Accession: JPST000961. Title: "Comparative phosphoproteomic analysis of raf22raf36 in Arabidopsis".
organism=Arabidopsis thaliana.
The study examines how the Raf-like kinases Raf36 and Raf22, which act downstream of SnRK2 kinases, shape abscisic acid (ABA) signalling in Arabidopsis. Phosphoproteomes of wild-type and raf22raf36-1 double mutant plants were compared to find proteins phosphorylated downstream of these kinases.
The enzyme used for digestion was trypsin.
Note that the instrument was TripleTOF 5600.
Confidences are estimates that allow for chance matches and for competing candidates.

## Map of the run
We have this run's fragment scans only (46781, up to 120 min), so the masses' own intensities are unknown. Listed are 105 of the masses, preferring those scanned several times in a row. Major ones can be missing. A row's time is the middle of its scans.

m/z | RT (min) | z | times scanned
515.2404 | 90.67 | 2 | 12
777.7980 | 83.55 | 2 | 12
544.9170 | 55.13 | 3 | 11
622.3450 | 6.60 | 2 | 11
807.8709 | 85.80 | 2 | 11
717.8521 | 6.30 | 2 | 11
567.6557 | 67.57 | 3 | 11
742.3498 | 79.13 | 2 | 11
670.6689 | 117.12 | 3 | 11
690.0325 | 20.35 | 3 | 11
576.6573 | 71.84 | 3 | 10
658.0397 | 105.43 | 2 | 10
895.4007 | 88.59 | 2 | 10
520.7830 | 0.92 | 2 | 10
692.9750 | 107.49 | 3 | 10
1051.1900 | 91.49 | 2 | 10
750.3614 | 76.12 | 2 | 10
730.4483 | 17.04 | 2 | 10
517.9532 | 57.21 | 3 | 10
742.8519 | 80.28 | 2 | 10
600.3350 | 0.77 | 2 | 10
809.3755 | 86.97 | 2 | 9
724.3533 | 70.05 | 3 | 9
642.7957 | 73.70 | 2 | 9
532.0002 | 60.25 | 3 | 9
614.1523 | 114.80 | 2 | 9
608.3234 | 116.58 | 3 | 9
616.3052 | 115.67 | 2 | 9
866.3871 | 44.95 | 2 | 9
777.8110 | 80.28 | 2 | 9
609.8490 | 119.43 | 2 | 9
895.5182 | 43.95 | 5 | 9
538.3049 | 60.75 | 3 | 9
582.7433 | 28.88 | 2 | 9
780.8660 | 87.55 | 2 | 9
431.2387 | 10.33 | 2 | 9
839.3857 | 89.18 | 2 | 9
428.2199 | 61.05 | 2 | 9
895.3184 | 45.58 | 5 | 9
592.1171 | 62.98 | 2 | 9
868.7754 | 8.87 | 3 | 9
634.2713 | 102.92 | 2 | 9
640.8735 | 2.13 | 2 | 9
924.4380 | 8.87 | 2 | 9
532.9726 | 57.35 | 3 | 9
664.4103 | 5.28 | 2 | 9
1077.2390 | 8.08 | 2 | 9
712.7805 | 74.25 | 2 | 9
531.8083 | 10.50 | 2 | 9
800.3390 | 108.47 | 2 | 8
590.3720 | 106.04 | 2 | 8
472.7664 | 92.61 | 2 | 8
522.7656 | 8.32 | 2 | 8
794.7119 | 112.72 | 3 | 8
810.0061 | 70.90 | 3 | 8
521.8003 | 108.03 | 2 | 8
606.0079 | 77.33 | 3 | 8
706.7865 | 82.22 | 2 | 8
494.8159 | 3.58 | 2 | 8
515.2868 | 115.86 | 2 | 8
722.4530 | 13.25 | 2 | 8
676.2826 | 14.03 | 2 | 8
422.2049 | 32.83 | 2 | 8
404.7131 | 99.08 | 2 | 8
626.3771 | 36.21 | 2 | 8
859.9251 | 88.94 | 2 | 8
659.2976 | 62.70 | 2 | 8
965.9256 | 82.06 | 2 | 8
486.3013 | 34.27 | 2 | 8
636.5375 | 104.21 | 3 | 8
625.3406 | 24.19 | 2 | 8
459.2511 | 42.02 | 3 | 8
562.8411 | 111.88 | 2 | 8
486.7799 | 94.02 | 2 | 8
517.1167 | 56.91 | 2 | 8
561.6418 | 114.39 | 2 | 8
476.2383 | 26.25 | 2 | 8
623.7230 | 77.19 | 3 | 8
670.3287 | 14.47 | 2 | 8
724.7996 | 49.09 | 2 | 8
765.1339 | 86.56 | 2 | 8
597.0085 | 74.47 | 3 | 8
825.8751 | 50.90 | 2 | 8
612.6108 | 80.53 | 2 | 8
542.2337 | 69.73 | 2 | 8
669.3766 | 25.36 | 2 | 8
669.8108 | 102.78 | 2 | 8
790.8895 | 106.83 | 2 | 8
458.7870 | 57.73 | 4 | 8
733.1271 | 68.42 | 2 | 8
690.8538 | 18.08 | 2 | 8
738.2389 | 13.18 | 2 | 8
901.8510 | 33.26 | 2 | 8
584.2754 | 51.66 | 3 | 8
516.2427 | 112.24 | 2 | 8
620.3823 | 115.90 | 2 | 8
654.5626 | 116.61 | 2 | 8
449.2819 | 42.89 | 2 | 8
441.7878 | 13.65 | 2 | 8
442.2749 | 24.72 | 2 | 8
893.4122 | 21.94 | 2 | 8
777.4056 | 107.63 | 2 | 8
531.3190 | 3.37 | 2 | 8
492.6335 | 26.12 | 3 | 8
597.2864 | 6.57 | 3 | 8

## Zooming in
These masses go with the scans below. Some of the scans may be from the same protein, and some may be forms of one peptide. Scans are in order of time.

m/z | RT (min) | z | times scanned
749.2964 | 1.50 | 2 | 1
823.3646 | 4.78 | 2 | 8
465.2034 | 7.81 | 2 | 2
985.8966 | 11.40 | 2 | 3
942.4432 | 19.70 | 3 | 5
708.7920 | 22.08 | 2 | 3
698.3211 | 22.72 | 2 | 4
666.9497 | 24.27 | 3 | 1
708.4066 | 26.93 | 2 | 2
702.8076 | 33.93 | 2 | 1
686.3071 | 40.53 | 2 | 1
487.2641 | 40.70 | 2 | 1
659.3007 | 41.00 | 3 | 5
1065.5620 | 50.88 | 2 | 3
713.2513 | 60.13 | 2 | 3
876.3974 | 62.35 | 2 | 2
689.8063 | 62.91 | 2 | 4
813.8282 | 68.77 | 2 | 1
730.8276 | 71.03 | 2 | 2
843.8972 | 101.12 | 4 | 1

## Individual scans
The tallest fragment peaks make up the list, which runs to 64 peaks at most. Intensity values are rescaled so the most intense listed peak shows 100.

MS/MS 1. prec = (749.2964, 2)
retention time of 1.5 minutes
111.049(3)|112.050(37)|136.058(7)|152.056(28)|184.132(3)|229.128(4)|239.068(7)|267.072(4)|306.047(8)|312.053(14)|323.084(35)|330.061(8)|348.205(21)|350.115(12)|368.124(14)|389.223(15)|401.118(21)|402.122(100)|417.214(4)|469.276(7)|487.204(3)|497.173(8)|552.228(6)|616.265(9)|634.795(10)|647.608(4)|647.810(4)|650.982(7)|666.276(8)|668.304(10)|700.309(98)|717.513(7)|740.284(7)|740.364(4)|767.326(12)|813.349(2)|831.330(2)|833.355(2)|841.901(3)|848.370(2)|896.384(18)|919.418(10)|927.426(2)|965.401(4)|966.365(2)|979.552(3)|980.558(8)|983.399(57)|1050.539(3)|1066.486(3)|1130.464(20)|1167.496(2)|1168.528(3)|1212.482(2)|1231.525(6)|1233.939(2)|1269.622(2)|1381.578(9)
Marked peaks:
267.072 → b2
350.115 → b3-H2O
368.124 → b3
417.214 → b4-H3PO4
497.173 → b4-H2O
552.228 → y4
616.265 → y10²⁺
666.276 → y5
700.309 → precursor-H3PO4²⁺
740.284 → precursor-H2O²⁺
767.326 → y6
848.370 → b8-H3PO4
896.384 → y7
965.401 → y8-H2O
966.365 → y8-NH3
983.399 → y8
1130.464 → y9
1231.525 → y10
Match: S[+79.9663]VTFSETNM[+15.9949]EEK (confidence 99%)

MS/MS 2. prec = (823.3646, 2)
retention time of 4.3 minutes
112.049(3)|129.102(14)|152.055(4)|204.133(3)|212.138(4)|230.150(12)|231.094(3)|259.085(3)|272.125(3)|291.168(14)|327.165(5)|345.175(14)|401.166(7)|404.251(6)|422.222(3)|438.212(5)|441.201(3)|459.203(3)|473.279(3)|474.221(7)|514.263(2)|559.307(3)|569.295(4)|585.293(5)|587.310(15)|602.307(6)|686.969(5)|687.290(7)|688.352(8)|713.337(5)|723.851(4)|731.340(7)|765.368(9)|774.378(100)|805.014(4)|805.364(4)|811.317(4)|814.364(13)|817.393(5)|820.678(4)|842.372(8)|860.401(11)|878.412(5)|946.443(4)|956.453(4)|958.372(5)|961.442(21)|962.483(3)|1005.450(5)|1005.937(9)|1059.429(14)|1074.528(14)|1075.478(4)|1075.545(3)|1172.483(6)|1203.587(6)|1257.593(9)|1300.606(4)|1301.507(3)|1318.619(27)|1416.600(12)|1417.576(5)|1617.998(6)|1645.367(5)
Marked peaks:
129.102 → y1-H2O
204.133 → y2
212.138 → b2-H2O
230.150 → b2
291.168 → y3
327.165 → b3-H2O
345.175 → b3
404.251 → y4
473.279 → y5-H3PO4
474.221 → b4
559.307 → a5
569.295 → b5-H2O
587.310 → b5
602.307 → y6-H3PO4
688.352 → b6
723.851 → y13-H3PO4²⁺
774.378 → precursor-H3PO4²⁺
811.317 → y7-H2O
814.364 → precursor-H2O²⁺
817.393 → b7
860.401 → y8-H3PO4
946.443 → b8
958.372 → y8
961.442 → y9-H3PO4
1059.429 → y9
1074.528 → y10-H3PO4
1075.478 → b9
1203.587 → y11-H3PO4
1257.593 → b11-H3PO4
1318.619 → y12-H3PO4
1416.600 → y12
Match: TKDELTEEES[+79.9663]LSGK (confidence 99%)

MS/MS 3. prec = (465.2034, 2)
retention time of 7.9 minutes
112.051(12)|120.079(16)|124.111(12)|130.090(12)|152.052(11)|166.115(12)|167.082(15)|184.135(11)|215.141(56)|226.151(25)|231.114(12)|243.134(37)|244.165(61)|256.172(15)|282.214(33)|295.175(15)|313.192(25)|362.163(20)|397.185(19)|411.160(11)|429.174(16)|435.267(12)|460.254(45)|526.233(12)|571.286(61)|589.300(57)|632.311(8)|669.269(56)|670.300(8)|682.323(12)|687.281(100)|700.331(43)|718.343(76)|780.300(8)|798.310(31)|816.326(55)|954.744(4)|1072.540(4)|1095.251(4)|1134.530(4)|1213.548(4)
Marked peaks:
120.079 → immonium F
215.141 → a2
243.134 → b2
244.165 → y2
313.192 → y3-H3PO4
411.160 → y3
460.254 → y4-H3PO4
589.300 → y5-H3PO4
669.269 → y5-H2O
687.281 → y5
718.343 → y6-H3PO4
798.310 → y6-H2O
816.326 → y6
Match: LEEFS[+79.9663]PK (confidence 90%)

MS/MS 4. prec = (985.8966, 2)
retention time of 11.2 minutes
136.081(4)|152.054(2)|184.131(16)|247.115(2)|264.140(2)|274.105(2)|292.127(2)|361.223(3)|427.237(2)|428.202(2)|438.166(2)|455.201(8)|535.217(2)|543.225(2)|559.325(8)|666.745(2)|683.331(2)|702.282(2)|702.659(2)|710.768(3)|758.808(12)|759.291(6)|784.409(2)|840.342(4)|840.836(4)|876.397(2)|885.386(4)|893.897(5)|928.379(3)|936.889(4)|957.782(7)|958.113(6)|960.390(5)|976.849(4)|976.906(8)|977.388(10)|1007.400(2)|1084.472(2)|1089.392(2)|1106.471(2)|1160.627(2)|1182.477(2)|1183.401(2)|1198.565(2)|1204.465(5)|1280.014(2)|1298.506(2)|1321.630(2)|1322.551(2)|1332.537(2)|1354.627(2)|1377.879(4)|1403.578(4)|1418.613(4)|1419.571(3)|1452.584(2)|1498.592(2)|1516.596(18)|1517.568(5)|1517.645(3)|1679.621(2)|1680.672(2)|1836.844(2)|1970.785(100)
Marked peaks:
264.140 → a2
292.127 → b2
361.223 → y3
438.166 → b3-NH3
455.201 → b3
535.217 → b4-NH3
559.325 → y5
758.808 → y13²⁺
840.342 → y14²⁺
960.390 → y8
976.906 → precursor-H2O²⁺
977.388 → precursor-NH3²⁺
1106.471 → y10-H3PO4
1204.465 → y10
1332.537 → y11
1418.613 → y13-H3PO4
1419.571 → y12
1498.592 → y13-H2O
1516.596 → y13
1679.621 → b14-H2O
Match: QYYPSQDESM[+15.9949]S[+79.9663]PTSVR (confidence 80%) / QYYPSQDES[+79.9663]M[+15.9949]SPTSVR (confidence 20%)
The fragments leave the site open.

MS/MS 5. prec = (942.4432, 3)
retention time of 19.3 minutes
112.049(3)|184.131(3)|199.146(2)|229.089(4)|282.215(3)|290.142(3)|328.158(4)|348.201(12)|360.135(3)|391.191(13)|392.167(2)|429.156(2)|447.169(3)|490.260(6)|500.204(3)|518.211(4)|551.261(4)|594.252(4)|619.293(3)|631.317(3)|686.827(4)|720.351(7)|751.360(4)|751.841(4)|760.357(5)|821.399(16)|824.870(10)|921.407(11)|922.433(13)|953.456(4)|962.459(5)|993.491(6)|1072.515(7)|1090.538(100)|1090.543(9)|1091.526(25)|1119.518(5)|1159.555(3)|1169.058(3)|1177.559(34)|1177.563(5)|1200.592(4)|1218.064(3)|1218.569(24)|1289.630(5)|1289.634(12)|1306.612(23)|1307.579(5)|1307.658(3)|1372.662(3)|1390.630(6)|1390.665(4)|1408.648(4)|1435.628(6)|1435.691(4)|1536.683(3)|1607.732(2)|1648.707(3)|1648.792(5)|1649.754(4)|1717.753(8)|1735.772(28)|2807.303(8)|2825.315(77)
Marked peaks:
229.089 → b2
290.142 → y2
328.158 → b3
391.191 → y3
447.169 → internal-TEES
490.260 → y4
551.261 → b10-H2O²⁺
594.252 → internal-PEHET
619.293 → y5
686.827 → b13-H2O²⁺
720.351 → y6
751.360 → b14-H2O²⁺
751.841 → b14-NH3²⁺
760.357 → b14²⁺
821.399 → y7
824.870 → b15²⁺
921.407 → b8
922.433 → y8
993.491 → y9
1072.515 → y10-H2O
1090.538 → y10
1119.518 → b10
1159.555 → y11-H2O
1177.563 → y11
1218.064 → b23²⁺
1218.569 → b11
1289.630 → b12
1306.612 → y12
1372.662 → b13-H2O
1390.665 → b13
1435.628 → y13
1536.683 → y14
1607.732 → y15
1717.753 → b16-H2O
1735.772 → b16
Match: NNVPEHETPTVATEESPATTTEVTDR (confidence 99%)

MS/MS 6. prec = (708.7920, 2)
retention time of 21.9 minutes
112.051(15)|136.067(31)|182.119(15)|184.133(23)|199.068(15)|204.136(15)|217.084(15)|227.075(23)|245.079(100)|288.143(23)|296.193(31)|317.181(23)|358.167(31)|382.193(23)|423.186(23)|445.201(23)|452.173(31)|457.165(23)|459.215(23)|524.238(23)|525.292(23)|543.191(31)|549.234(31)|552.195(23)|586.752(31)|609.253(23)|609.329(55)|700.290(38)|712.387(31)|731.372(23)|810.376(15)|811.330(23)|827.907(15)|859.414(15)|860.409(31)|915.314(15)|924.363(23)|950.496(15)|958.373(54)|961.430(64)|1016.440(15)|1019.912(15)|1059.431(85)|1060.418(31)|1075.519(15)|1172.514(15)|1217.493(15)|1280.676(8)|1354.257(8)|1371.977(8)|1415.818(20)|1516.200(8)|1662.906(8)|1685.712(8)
Compared with scan 2, this peptide measures about 229.15 Da lighter. The peaks in common include scan 2's y2, y8 and y9. Moved by the same mass: that scan's b4 to 245.079 (b2 here), b5 to 358.167 (b3 here), b6 to 459.215 (b4 here).
Marked peaks:
204.136 → y2
217.084 → a2
245.079 → b2
358.167 → b3
459.215 → b4
586.752 → y10²⁺
700.290 → y6
731.372 → y7-H3PO4
811.330 → y7-H2O
860.409 → y8-H3PO4
958.373 → y8
961.430 → y9-H3PO4
1059.431 → y9
1172.514 → y10
Match: DELTEEESLS[+79.9663]GK (confidence 75%) / DELTEEES[+79.9663]LSGK (confidence 15%)
The fragments leave the site open.

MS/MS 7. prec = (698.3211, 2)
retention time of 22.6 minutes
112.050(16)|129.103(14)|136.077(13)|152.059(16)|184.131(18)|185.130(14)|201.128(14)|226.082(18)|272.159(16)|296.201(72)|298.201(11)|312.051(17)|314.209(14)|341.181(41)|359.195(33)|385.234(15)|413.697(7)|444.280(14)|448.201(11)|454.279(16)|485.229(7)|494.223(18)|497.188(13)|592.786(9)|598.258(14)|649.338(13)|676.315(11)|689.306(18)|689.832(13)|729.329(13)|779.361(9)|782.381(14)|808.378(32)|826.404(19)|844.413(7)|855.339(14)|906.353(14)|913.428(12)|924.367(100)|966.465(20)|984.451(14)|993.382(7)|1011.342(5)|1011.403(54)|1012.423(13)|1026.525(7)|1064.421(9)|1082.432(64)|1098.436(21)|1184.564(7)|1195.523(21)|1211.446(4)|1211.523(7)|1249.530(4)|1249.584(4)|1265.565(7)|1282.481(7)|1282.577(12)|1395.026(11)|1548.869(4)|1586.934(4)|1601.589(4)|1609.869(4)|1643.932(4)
Marked peaks:
129.103 → y1-H2O
185.130 → internal-LA
272.159 → internal-SLA
296.201 → b3-H2O
314.209 → b3
341.181 → y3-H2O
359.195 → y3
413.697 → y8-H3PO4²⁺
592.786 → y12-H3PO4²⁺
598.258 → y11²⁺
649.338 → precursor-H3PO4²⁺
689.306 → precursor-H2O²⁺
729.329 → y7-H3PO4
826.404 → y8-H3PO4
906.353 → y8-H2O
913.428 → y9-H3PO4
924.367 → y8
984.451 → y10-H3PO4
993.382 → y9-H2O
1011.403 → y9
1064.421 → y10-H2O
1082.432 → y10
1184.564 → y12-H3PO4
1195.523 → y11
1249.530 → b12
1282.577 → y12
Match: ISLASPAETS[+79.9663]PDK (confidence 85%) / ISLASPAET[+79.9663]SPDK (confidence 15%)
The fragments leave the site open.

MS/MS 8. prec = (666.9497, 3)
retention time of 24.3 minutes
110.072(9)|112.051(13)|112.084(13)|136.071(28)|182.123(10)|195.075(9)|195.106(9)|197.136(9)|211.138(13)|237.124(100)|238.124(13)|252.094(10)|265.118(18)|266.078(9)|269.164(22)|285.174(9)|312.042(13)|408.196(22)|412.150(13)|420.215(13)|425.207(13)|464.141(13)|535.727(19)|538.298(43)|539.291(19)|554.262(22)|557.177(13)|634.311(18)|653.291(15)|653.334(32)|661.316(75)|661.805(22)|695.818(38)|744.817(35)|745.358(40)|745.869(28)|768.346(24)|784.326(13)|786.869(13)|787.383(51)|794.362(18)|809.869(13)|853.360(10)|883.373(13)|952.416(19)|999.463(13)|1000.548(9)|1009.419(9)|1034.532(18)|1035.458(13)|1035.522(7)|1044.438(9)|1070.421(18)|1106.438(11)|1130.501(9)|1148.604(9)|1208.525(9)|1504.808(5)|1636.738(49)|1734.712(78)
Marked peaks:
237.124 → a2
265.118 → b2
408.196 → y3-NH3
412.150 → b3
425.207 → y3
538.298 → y4
653.334 → y5
661.316 → y11²⁺
695.818 → y12-H3PO4²⁺
744.817 → y12²⁺
745.358 → y13-H3PO4²⁺
768.346 → y6
883.373 → y7
1636.738 → y14-H3PO4
1734.712 → y14
Match: TYM[+15.9949]VS[+79.9663]PGRQDDDLYSR (confidence 99%)

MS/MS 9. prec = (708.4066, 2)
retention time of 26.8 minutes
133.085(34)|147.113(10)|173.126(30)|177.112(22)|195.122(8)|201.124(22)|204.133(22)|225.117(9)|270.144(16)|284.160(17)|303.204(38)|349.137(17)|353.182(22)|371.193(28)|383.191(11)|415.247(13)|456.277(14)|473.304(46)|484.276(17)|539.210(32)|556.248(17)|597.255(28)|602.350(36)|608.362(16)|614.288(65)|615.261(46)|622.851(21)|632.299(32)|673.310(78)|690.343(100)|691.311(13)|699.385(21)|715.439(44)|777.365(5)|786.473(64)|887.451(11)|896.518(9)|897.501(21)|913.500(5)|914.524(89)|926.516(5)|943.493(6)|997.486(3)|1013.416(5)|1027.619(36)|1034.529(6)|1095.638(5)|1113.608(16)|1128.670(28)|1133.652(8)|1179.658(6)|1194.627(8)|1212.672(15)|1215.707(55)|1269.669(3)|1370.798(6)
Marked peaks:
147.113 → y1
173.126 → a2
201.124 → b2
204.133 → y2
270.144 → b3-H2O
303.204 → y3
371.193 → b4-H2O
456.277 → y5-NH3
473.304 → y5
484.276 → b5-H2O
602.350 → y6
608.362 → y12²⁺
715.439 → y7
786.473 → y8
896.518 → y9-H2O
897.501 → y9-NH3
914.524 → y9
943.493 → b9
1027.619 → y10
1113.608 → b11
1128.670 → y11
1212.672 → b12
1215.707 → y12
Match: SLSTLQALEGIVGK (confidence 99%)

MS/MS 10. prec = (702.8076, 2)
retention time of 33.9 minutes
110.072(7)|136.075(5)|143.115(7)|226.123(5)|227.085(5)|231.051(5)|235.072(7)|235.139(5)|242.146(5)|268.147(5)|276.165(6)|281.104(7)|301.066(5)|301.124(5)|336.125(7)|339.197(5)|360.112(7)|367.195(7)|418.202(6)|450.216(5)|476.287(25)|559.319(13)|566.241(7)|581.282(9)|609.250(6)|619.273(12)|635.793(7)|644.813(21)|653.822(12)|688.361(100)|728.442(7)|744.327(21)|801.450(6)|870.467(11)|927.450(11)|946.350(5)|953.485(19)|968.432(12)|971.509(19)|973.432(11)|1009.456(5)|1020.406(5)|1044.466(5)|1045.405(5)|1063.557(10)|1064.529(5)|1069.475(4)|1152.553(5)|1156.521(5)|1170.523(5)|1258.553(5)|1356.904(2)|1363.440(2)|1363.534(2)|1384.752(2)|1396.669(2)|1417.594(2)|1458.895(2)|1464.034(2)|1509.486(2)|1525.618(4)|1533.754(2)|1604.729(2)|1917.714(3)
Marked peaks:
235.072 → b2
276.165 → y2
336.125 → b3
476.287 → y4
619.273 → b6-H3PO4
653.822 → precursor-H3PO4²⁺
688.361 → y6
801.450 → y7
870.467 → y8-H3PO4
968.432 → y8
971.509 → y9-H3PO4
1069.475 → y9
1170.523 → y10
Match: M[+15.9949]STTS[+79.9663]LPDSITR (confidence 98%)

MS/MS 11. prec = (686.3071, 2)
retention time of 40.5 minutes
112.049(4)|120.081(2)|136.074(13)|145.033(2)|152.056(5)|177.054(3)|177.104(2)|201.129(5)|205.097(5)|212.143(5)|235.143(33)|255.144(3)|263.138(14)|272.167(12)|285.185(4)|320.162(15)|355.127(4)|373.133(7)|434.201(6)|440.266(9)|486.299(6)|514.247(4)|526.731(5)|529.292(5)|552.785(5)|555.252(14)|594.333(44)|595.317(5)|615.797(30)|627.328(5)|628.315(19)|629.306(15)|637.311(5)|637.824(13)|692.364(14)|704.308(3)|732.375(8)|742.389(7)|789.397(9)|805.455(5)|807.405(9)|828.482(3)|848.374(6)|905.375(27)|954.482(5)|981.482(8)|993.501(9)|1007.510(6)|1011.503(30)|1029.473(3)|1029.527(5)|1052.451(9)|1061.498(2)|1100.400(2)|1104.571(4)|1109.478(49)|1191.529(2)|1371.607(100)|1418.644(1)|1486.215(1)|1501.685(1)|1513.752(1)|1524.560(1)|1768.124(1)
Marked peaks:
120.081 → immonium F
136.074 → immonium Y
177.104 → internal-GF-CO
205.097 → internal-GF
235.143 → a2
255.144 → y2-NH3
263.138 → b2
272.167 → y2
320.162 → b3
440.266 → y4
526.731 → y10²⁺
555.252 → y11²⁺
594.333 → y6
637.311 → precursor-H3PO4²⁺
807.405 → y9-H3PO4
848.374 → y8
905.375 → y9
954.482 → y10-H3PO4
1011.503 → y11-H3PO4
1052.451 → y10
1109.478 → y11
1191.529 → y12-NH3
1371.607 → precursor
Match: YVGFGSS[+79.9663]PGPAPR (confidence 75%) / YVGFGS[+79.9663]SPGPAPR (confidence 20%)
The fragments leave the site open.

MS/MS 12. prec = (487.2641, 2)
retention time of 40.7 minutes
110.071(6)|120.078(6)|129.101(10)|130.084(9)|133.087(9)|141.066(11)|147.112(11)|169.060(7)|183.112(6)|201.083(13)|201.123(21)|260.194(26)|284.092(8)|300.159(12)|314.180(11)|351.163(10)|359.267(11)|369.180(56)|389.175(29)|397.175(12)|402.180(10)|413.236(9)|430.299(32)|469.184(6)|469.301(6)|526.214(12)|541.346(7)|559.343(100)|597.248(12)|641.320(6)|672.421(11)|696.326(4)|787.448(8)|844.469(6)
Marked peaks:
129.101 → y1-H2O
130.084 → y1-NH3
147.112 → y1
169.060 → b2-H2O
201.083 → internal-EA
260.194 → y2
359.267 → y3
397.175 → b4-H2O
413.236 → internal-IEAV
430.299 → y4
526.214 → b5-H2O
559.343 → y5
597.248 → b6-H2O
672.421 → y6
696.326 → b7-H2O
787.448 → y7
844.469 → y8
Match: EGDIEAVLK (confidence 99%)

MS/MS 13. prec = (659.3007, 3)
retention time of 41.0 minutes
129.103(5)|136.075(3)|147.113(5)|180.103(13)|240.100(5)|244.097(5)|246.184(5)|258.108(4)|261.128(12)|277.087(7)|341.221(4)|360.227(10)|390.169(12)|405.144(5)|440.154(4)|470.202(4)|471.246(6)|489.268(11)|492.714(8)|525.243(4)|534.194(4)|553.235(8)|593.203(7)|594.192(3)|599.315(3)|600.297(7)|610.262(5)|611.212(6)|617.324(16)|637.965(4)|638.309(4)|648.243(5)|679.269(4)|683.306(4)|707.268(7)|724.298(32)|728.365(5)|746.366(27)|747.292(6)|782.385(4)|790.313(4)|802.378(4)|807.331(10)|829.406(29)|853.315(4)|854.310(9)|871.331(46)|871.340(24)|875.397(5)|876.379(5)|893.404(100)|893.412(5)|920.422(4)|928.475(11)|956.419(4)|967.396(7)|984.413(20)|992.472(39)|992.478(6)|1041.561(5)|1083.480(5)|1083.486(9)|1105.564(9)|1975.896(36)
Marked peaks:
129.103 → y1-H2O
136.075 → immonium Y
147.113 → y1
240.100 → internal-EQ-H2O
246.184 → y2
258.108 → internal-EQ
277.087 → internal-M[+15.9949]E
360.227 → y3
405.144 → internal-M[+15.9949]EQ
489.268 → y4
599.315 → y5-H2O
600.297 → y5-NH3
617.324 → y5
637.965 → precursor-CH4SO³⁺
728.365 → y6-H2O
746.366 → y6
829.406 → y7-CH4SO
853.315 → b7-H2O
854.310 → b7-NH3
871.331 → b7
875.397 → y7-H2O
876.379 → y7-NH3
893.404 → y7
928.475 → y8-CH4SO
956.419 → a8
967.396 → b8-NH3
984.413 → b8
992.472 → y8
1041.561 → y9-CH4SO
1083.486 → b9
1105.564 → y9
Match: LM[+31.9898]EYGNMLVM[+15.9949]EQENVK (confidence 60%) / LMEYGNM[+31.9898]LVM[+15.9949]EQENVK (confidence 20%)
The fragments leave the site open.

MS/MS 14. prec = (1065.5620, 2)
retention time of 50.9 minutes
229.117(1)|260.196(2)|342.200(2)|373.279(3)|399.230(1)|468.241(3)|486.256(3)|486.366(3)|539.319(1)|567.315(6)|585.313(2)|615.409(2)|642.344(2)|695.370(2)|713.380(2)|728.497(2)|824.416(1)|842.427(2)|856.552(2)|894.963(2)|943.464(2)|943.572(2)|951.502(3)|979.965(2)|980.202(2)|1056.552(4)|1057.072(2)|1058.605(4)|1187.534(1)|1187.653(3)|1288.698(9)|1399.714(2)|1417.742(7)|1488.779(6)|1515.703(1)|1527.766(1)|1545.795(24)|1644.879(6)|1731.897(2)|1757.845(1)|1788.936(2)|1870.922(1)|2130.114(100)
Marked peaks:
229.117 → b2
260.196 → y2
342.200 → b3
373.279 → y3
399.230 → b4
468.241 → b5-H2O
486.256 → b5
486.366 → y4
567.315 → b6-H2O
585.313 → b6
615.409 → y5
642.344 → b7
695.370 → b8-H2O
713.380 → b8
728.497 → y6
824.416 → b9-H2O
842.427 → b9
856.552 → y7
894.963 → y17²⁺
943.464 → b10
943.572 → y8
951.502 → y18²⁺
1056.552 → precursor-H2O²⁺
1058.605 → y9
1187.534 → b12
1187.653 → y10
1288.698 → y11
1399.714 → y12-H2O
1417.742 → y12
1488.779 → y13
1515.703 → b15
1527.766 → y14-H2O
1545.795 → y14
1644.879 → y15
1731.897 → y16
1757.845 → b17
1788.936 → y17
1870.922 → b18
2130.114 → precursor
Match: DILGSVGAETEDSQIELLLK (confidence 99%)

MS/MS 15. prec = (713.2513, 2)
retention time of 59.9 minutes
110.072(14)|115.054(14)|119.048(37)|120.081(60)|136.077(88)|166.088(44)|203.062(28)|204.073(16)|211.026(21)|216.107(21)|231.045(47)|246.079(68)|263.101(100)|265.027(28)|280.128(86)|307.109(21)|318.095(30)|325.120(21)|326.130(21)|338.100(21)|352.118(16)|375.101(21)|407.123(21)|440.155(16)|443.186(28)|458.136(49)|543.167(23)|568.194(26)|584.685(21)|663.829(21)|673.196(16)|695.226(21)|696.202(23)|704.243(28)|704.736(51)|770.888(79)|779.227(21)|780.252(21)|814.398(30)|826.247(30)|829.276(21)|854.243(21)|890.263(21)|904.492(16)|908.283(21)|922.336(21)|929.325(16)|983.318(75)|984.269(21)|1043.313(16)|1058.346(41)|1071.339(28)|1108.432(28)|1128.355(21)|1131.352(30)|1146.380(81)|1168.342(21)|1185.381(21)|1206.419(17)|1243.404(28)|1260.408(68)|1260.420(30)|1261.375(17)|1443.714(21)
Marked peaks:
120.081 → immonium F
136.077 → immonium Y
166.088 → y1
203.062 → b2
263.101 → y2-NH3
280.128 → y2
318.095 → b3
443.186 → y3
704.243 → precursor-H2O²⁺
704.736 → precursor-NH3²⁺
983.318 → b7
1108.432 → y7
1128.355 → b8-H2O
1146.380 → b8
1206.419 → y8-NH3
1243.404 → b9-NH3
1260.420 → b9
Match: SDDGTC[+305.0682]VYNF (confidence 85%)

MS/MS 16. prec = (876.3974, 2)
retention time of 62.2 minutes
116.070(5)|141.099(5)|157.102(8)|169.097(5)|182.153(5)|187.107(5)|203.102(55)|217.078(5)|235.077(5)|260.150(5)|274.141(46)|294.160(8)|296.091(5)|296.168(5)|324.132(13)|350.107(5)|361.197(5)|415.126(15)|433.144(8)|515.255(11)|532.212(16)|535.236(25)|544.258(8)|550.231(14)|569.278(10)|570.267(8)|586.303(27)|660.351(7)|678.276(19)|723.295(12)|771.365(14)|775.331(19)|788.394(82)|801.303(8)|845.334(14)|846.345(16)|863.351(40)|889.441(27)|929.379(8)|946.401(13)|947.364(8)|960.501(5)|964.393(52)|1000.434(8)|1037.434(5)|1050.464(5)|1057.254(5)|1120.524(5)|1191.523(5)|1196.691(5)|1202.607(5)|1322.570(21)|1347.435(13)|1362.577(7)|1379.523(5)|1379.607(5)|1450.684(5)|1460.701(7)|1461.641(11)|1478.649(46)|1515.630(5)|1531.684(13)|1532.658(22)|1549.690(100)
Marked peaks:
169.097 → internal-AP
203.102 → y2
235.077 → a2
274.141 → y3
350.107 → b3
433.144 → b4-H2O
532.212 → b5-H2O
586.303 → internal-PFNGVA
678.276 → b6
771.365 → y8-NH3
788.394 → y8
845.334 → b8-H2O
846.345 → b8-NH3
863.351 → b8
889.441 → y9
946.401 → b9-H2O
947.364 → b9-NH3
964.393 → b9
1322.570 → b12
1362.577 → b13-NH3
1379.607 → b13
1461.641 → b14-NH3
1478.649 → b14
1531.684 → b15-H2O
1532.658 → b15-NH3
1549.690 → b15
Match: DM[+15.9949]STVQNATPFNGVAPS (confidence 99%)

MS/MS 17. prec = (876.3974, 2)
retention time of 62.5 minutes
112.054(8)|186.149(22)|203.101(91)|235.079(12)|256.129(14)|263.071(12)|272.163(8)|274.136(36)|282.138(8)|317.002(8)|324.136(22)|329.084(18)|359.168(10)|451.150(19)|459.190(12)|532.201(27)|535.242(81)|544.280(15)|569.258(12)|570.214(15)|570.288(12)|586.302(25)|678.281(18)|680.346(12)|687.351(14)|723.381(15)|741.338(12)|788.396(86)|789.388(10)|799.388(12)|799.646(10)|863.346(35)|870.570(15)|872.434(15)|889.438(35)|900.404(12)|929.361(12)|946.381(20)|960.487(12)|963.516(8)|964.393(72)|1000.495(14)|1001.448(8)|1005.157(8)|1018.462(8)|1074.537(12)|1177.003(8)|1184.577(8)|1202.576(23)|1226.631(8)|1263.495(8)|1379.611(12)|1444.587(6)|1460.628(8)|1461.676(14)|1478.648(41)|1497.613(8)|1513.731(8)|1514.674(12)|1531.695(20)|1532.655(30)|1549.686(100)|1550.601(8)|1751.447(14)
Same precursor as scan 16 and at about the same time. The peaks in common include scan 16's b9, b13, b14, b15, y2, y3, y8 and y9.
Marked peaks:
203.101 → y2
235.079 → a2
256.129 → y3-H2O
263.071 → b2
274.136 → y3
451.150 → b4
532.201 → b5-H2O
544.280 → y6
678.281 → b6
788.396 → y8
863.346 → b8
889.438 → y9
900.404 → b9-CH4SO
946.381 → b9-H2O
960.487 → y10
964.393 → b9
1074.537 → y11
1184.577 → y12-H2O
1202.576 → y12
1379.611 → b13
1460.628 → b14-H2O
1478.648 → b14
1531.695 → b15-H2O
1532.655 → b15-NH3
1549.686 → b15
Match: DM[+15.9949]STVQNATPFNGVAPS (confidence 99%)

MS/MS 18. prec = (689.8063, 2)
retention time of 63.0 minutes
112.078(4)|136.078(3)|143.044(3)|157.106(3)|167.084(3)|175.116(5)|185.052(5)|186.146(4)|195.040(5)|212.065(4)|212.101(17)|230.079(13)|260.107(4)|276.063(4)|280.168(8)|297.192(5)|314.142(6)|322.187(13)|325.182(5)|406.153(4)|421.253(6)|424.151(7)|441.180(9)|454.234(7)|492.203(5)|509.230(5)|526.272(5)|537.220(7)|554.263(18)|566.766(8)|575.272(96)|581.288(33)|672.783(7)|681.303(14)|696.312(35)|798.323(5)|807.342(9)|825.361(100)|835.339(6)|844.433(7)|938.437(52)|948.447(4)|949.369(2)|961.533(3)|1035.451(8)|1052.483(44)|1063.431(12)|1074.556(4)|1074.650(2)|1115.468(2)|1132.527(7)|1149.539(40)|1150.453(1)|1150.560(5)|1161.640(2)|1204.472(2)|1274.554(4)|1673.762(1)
Marked peaks:
175.116 → y1
212.065 → b2-H2O
230.079 → b2
260.107 → internal-C[+57.0215]V
276.063 → internal-DC[+57.0215]
322.187 → y2
421.253 → y3
424.151 → b4-NH3
441.180 → b4
554.263 → b5
566.766 → y9-NH3²⁺
575.272 → y9²⁺
581.288 → y4
681.303 → precursor-NH3²⁺
696.312 → y5
798.323 → b7
807.342 → y6-H2O
825.361 → y6
938.437 → y7
1035.451 → y8-NH3
1052.483 → y8
1132.527 → y9-NH3
1149.539 → y9
1204.472 → b10
Match: DNPNIEDC[+57.0215]VFR (confidence 99%)

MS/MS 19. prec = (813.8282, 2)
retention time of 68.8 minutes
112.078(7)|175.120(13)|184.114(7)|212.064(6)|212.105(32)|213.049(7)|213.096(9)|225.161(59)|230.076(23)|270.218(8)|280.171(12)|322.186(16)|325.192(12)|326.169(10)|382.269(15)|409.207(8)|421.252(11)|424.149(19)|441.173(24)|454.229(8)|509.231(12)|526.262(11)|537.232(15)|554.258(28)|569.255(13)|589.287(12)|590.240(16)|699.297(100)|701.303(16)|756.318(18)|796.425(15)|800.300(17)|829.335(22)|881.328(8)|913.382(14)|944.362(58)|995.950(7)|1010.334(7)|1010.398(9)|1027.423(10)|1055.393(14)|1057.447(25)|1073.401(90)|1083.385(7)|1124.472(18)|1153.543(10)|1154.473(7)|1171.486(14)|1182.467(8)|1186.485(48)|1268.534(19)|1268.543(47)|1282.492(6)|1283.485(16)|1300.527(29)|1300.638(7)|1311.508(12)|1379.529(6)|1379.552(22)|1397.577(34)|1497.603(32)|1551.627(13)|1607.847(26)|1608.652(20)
Relative to scan 18, the neutral mass is about 248.04 Da heavier. Shared peaks include that scan's b2, b4, b5, y1, y2 and y3. Shifted by that mass: scan 18's y4 to 829.335, y5 to 944.362, y6 to 1073.401, y7 to 1186.485, y8 to 1300.527.
Marked peaks:
175.120 → y1
212.064 → b2-H2O
213.049 → b2-NH3
230.076 → b2
322.186 → y2
421.252 → y3
424.149 → b4-NH3
441.173 → b4
454.229 → internal-PNIE
526.262 → a5
537.232 → b5-NH3
554.258 → b5
569.255 → internal-PNIED
699.297 → y9²⁺
756.318 → y10²⁺
829.335 → y4
944.362 → y5
1055.393 → y6-H2O
1073.401 → y6
1186.485 → y7
1283.485 → y8-NH3
1300.527 → y8
1379.552 → y9-H2O
1397.577 → y9
Match: DNPNIEDC[+305.0682]VFR (confidence 90%)

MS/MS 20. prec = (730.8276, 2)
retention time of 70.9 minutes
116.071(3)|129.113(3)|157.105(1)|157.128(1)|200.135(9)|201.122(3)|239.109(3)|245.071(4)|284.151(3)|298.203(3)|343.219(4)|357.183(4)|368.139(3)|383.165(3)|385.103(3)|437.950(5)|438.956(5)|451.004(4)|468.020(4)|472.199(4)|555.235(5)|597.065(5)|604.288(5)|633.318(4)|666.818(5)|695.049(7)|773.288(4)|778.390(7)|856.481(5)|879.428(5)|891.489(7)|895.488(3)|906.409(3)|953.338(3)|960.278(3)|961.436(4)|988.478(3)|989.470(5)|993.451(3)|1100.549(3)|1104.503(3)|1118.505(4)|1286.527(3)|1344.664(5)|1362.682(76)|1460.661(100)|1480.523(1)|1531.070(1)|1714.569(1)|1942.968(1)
Marked peaks:
129.113 → immonium R
157.105 → y1-H2O
200.135 → a2
472.199 → b4
555.235 → y4
778.390 → y7-H3PO4
906.409 → b8
1286.527 → b11
Match: NIEDIFSSGS[+79.9663]RR (confidence 85%)

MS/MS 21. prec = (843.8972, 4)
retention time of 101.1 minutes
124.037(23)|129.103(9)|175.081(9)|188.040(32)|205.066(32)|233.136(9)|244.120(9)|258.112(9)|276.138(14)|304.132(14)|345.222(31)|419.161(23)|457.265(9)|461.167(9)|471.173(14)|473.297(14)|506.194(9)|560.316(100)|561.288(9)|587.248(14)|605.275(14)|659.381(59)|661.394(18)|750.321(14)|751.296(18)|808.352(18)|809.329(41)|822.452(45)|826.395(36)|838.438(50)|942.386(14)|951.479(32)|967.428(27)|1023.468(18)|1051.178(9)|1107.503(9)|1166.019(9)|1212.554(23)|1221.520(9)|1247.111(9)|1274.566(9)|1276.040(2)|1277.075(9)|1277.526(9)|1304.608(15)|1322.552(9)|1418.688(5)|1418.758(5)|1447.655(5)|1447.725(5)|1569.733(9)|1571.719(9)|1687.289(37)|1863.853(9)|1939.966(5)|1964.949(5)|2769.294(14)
Marked peaks:
205.066 → b2
276.138 → a3
304.132 → b3
345.222 → y3
419.161 → b4
506.194 → b5
560.316 → y5
587.248 → b6-H2O
659.381 → y6
822.452 → y7
951.479 → y8
967.428 → b27³⁺
1247.111 → y23²⁺
1276.040 → b24²⁺
Match: GM[+15.9949]VDSVFQAPM[+31.9898]GTGTHHAVLSSYEYVSQGLR (confidence 30%)

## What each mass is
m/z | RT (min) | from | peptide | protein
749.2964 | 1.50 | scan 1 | S[+79.9663]VTFSETNM[+15.9949]EEK | CIP7
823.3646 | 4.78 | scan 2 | TKDELTEEES[+79.9663]LSGK | PIP2-6
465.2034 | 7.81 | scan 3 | LEEFS[+79.9663]PK | ESP4
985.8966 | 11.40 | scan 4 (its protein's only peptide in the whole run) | QYYPSQDESM[+15.9949]S[+79.9663]PTSVR (site uncertain) | NAP1 (rests on one peptide)
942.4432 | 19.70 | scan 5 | NNVPEHETPTVATEESPATTTEVTDR | COR47
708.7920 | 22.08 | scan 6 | DELTEEESLS[+79.9663]GK (site uncertain) | PIP2-6
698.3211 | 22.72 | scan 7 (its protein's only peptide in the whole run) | ISLASPAETS[+79.9663]PDK (site uncertain) | ARP9 (rests on one peptide)
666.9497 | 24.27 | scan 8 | TYM[+15.9949]VS[+79.9663]PGRQDDDLYSR | DCD (Development and Cell Death) domain protein (F4IUS3)
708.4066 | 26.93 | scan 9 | SLSTLQALEGIVGK | MS1
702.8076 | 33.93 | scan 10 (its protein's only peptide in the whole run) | M[+15.9949]STTS[+79.9663]LPDSITR | SIK1 (rests on one peptide)
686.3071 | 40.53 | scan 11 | YVGFGSS[+79.9663]PGPAPR (site uncertain) | AGD7
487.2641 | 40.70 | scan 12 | EGDIEAVLK | THF1
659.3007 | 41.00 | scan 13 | LM[+31.9898]EYGNMLVM[+15.9949]EQENVK (uncertain) | RCA, if the peptide is right
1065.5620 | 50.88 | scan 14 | DILGSVGAETEDSQIELLLK | RPP2A
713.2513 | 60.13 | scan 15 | SDDGTC[+305.0682]VYNF | RCA
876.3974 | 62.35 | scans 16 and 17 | DM[+15.9949]STVQNATPFNGVAPS | NIT1
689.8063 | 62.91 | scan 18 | DNPNIEDC[+57.0215]VFR | CYP38
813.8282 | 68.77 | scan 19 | DNPNIEDC[+305.0682]VFR | CYP38
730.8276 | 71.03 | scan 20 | NIEDIFSSGS[+79.9663]RR | ABCG36
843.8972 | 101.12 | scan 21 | GM[+15.9949]VDSVFQAPM[+31.9898]GTGTHHAVLSSYEYVSQGLR (only a guess) | RCA, if the peptide is right

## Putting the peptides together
- Scans 2 and 6: 2 peptides of Probable aquaporin PIP2-6 (PIP2-6, Q9ZV07). These scans cover residues 2-15 of its 289 residues.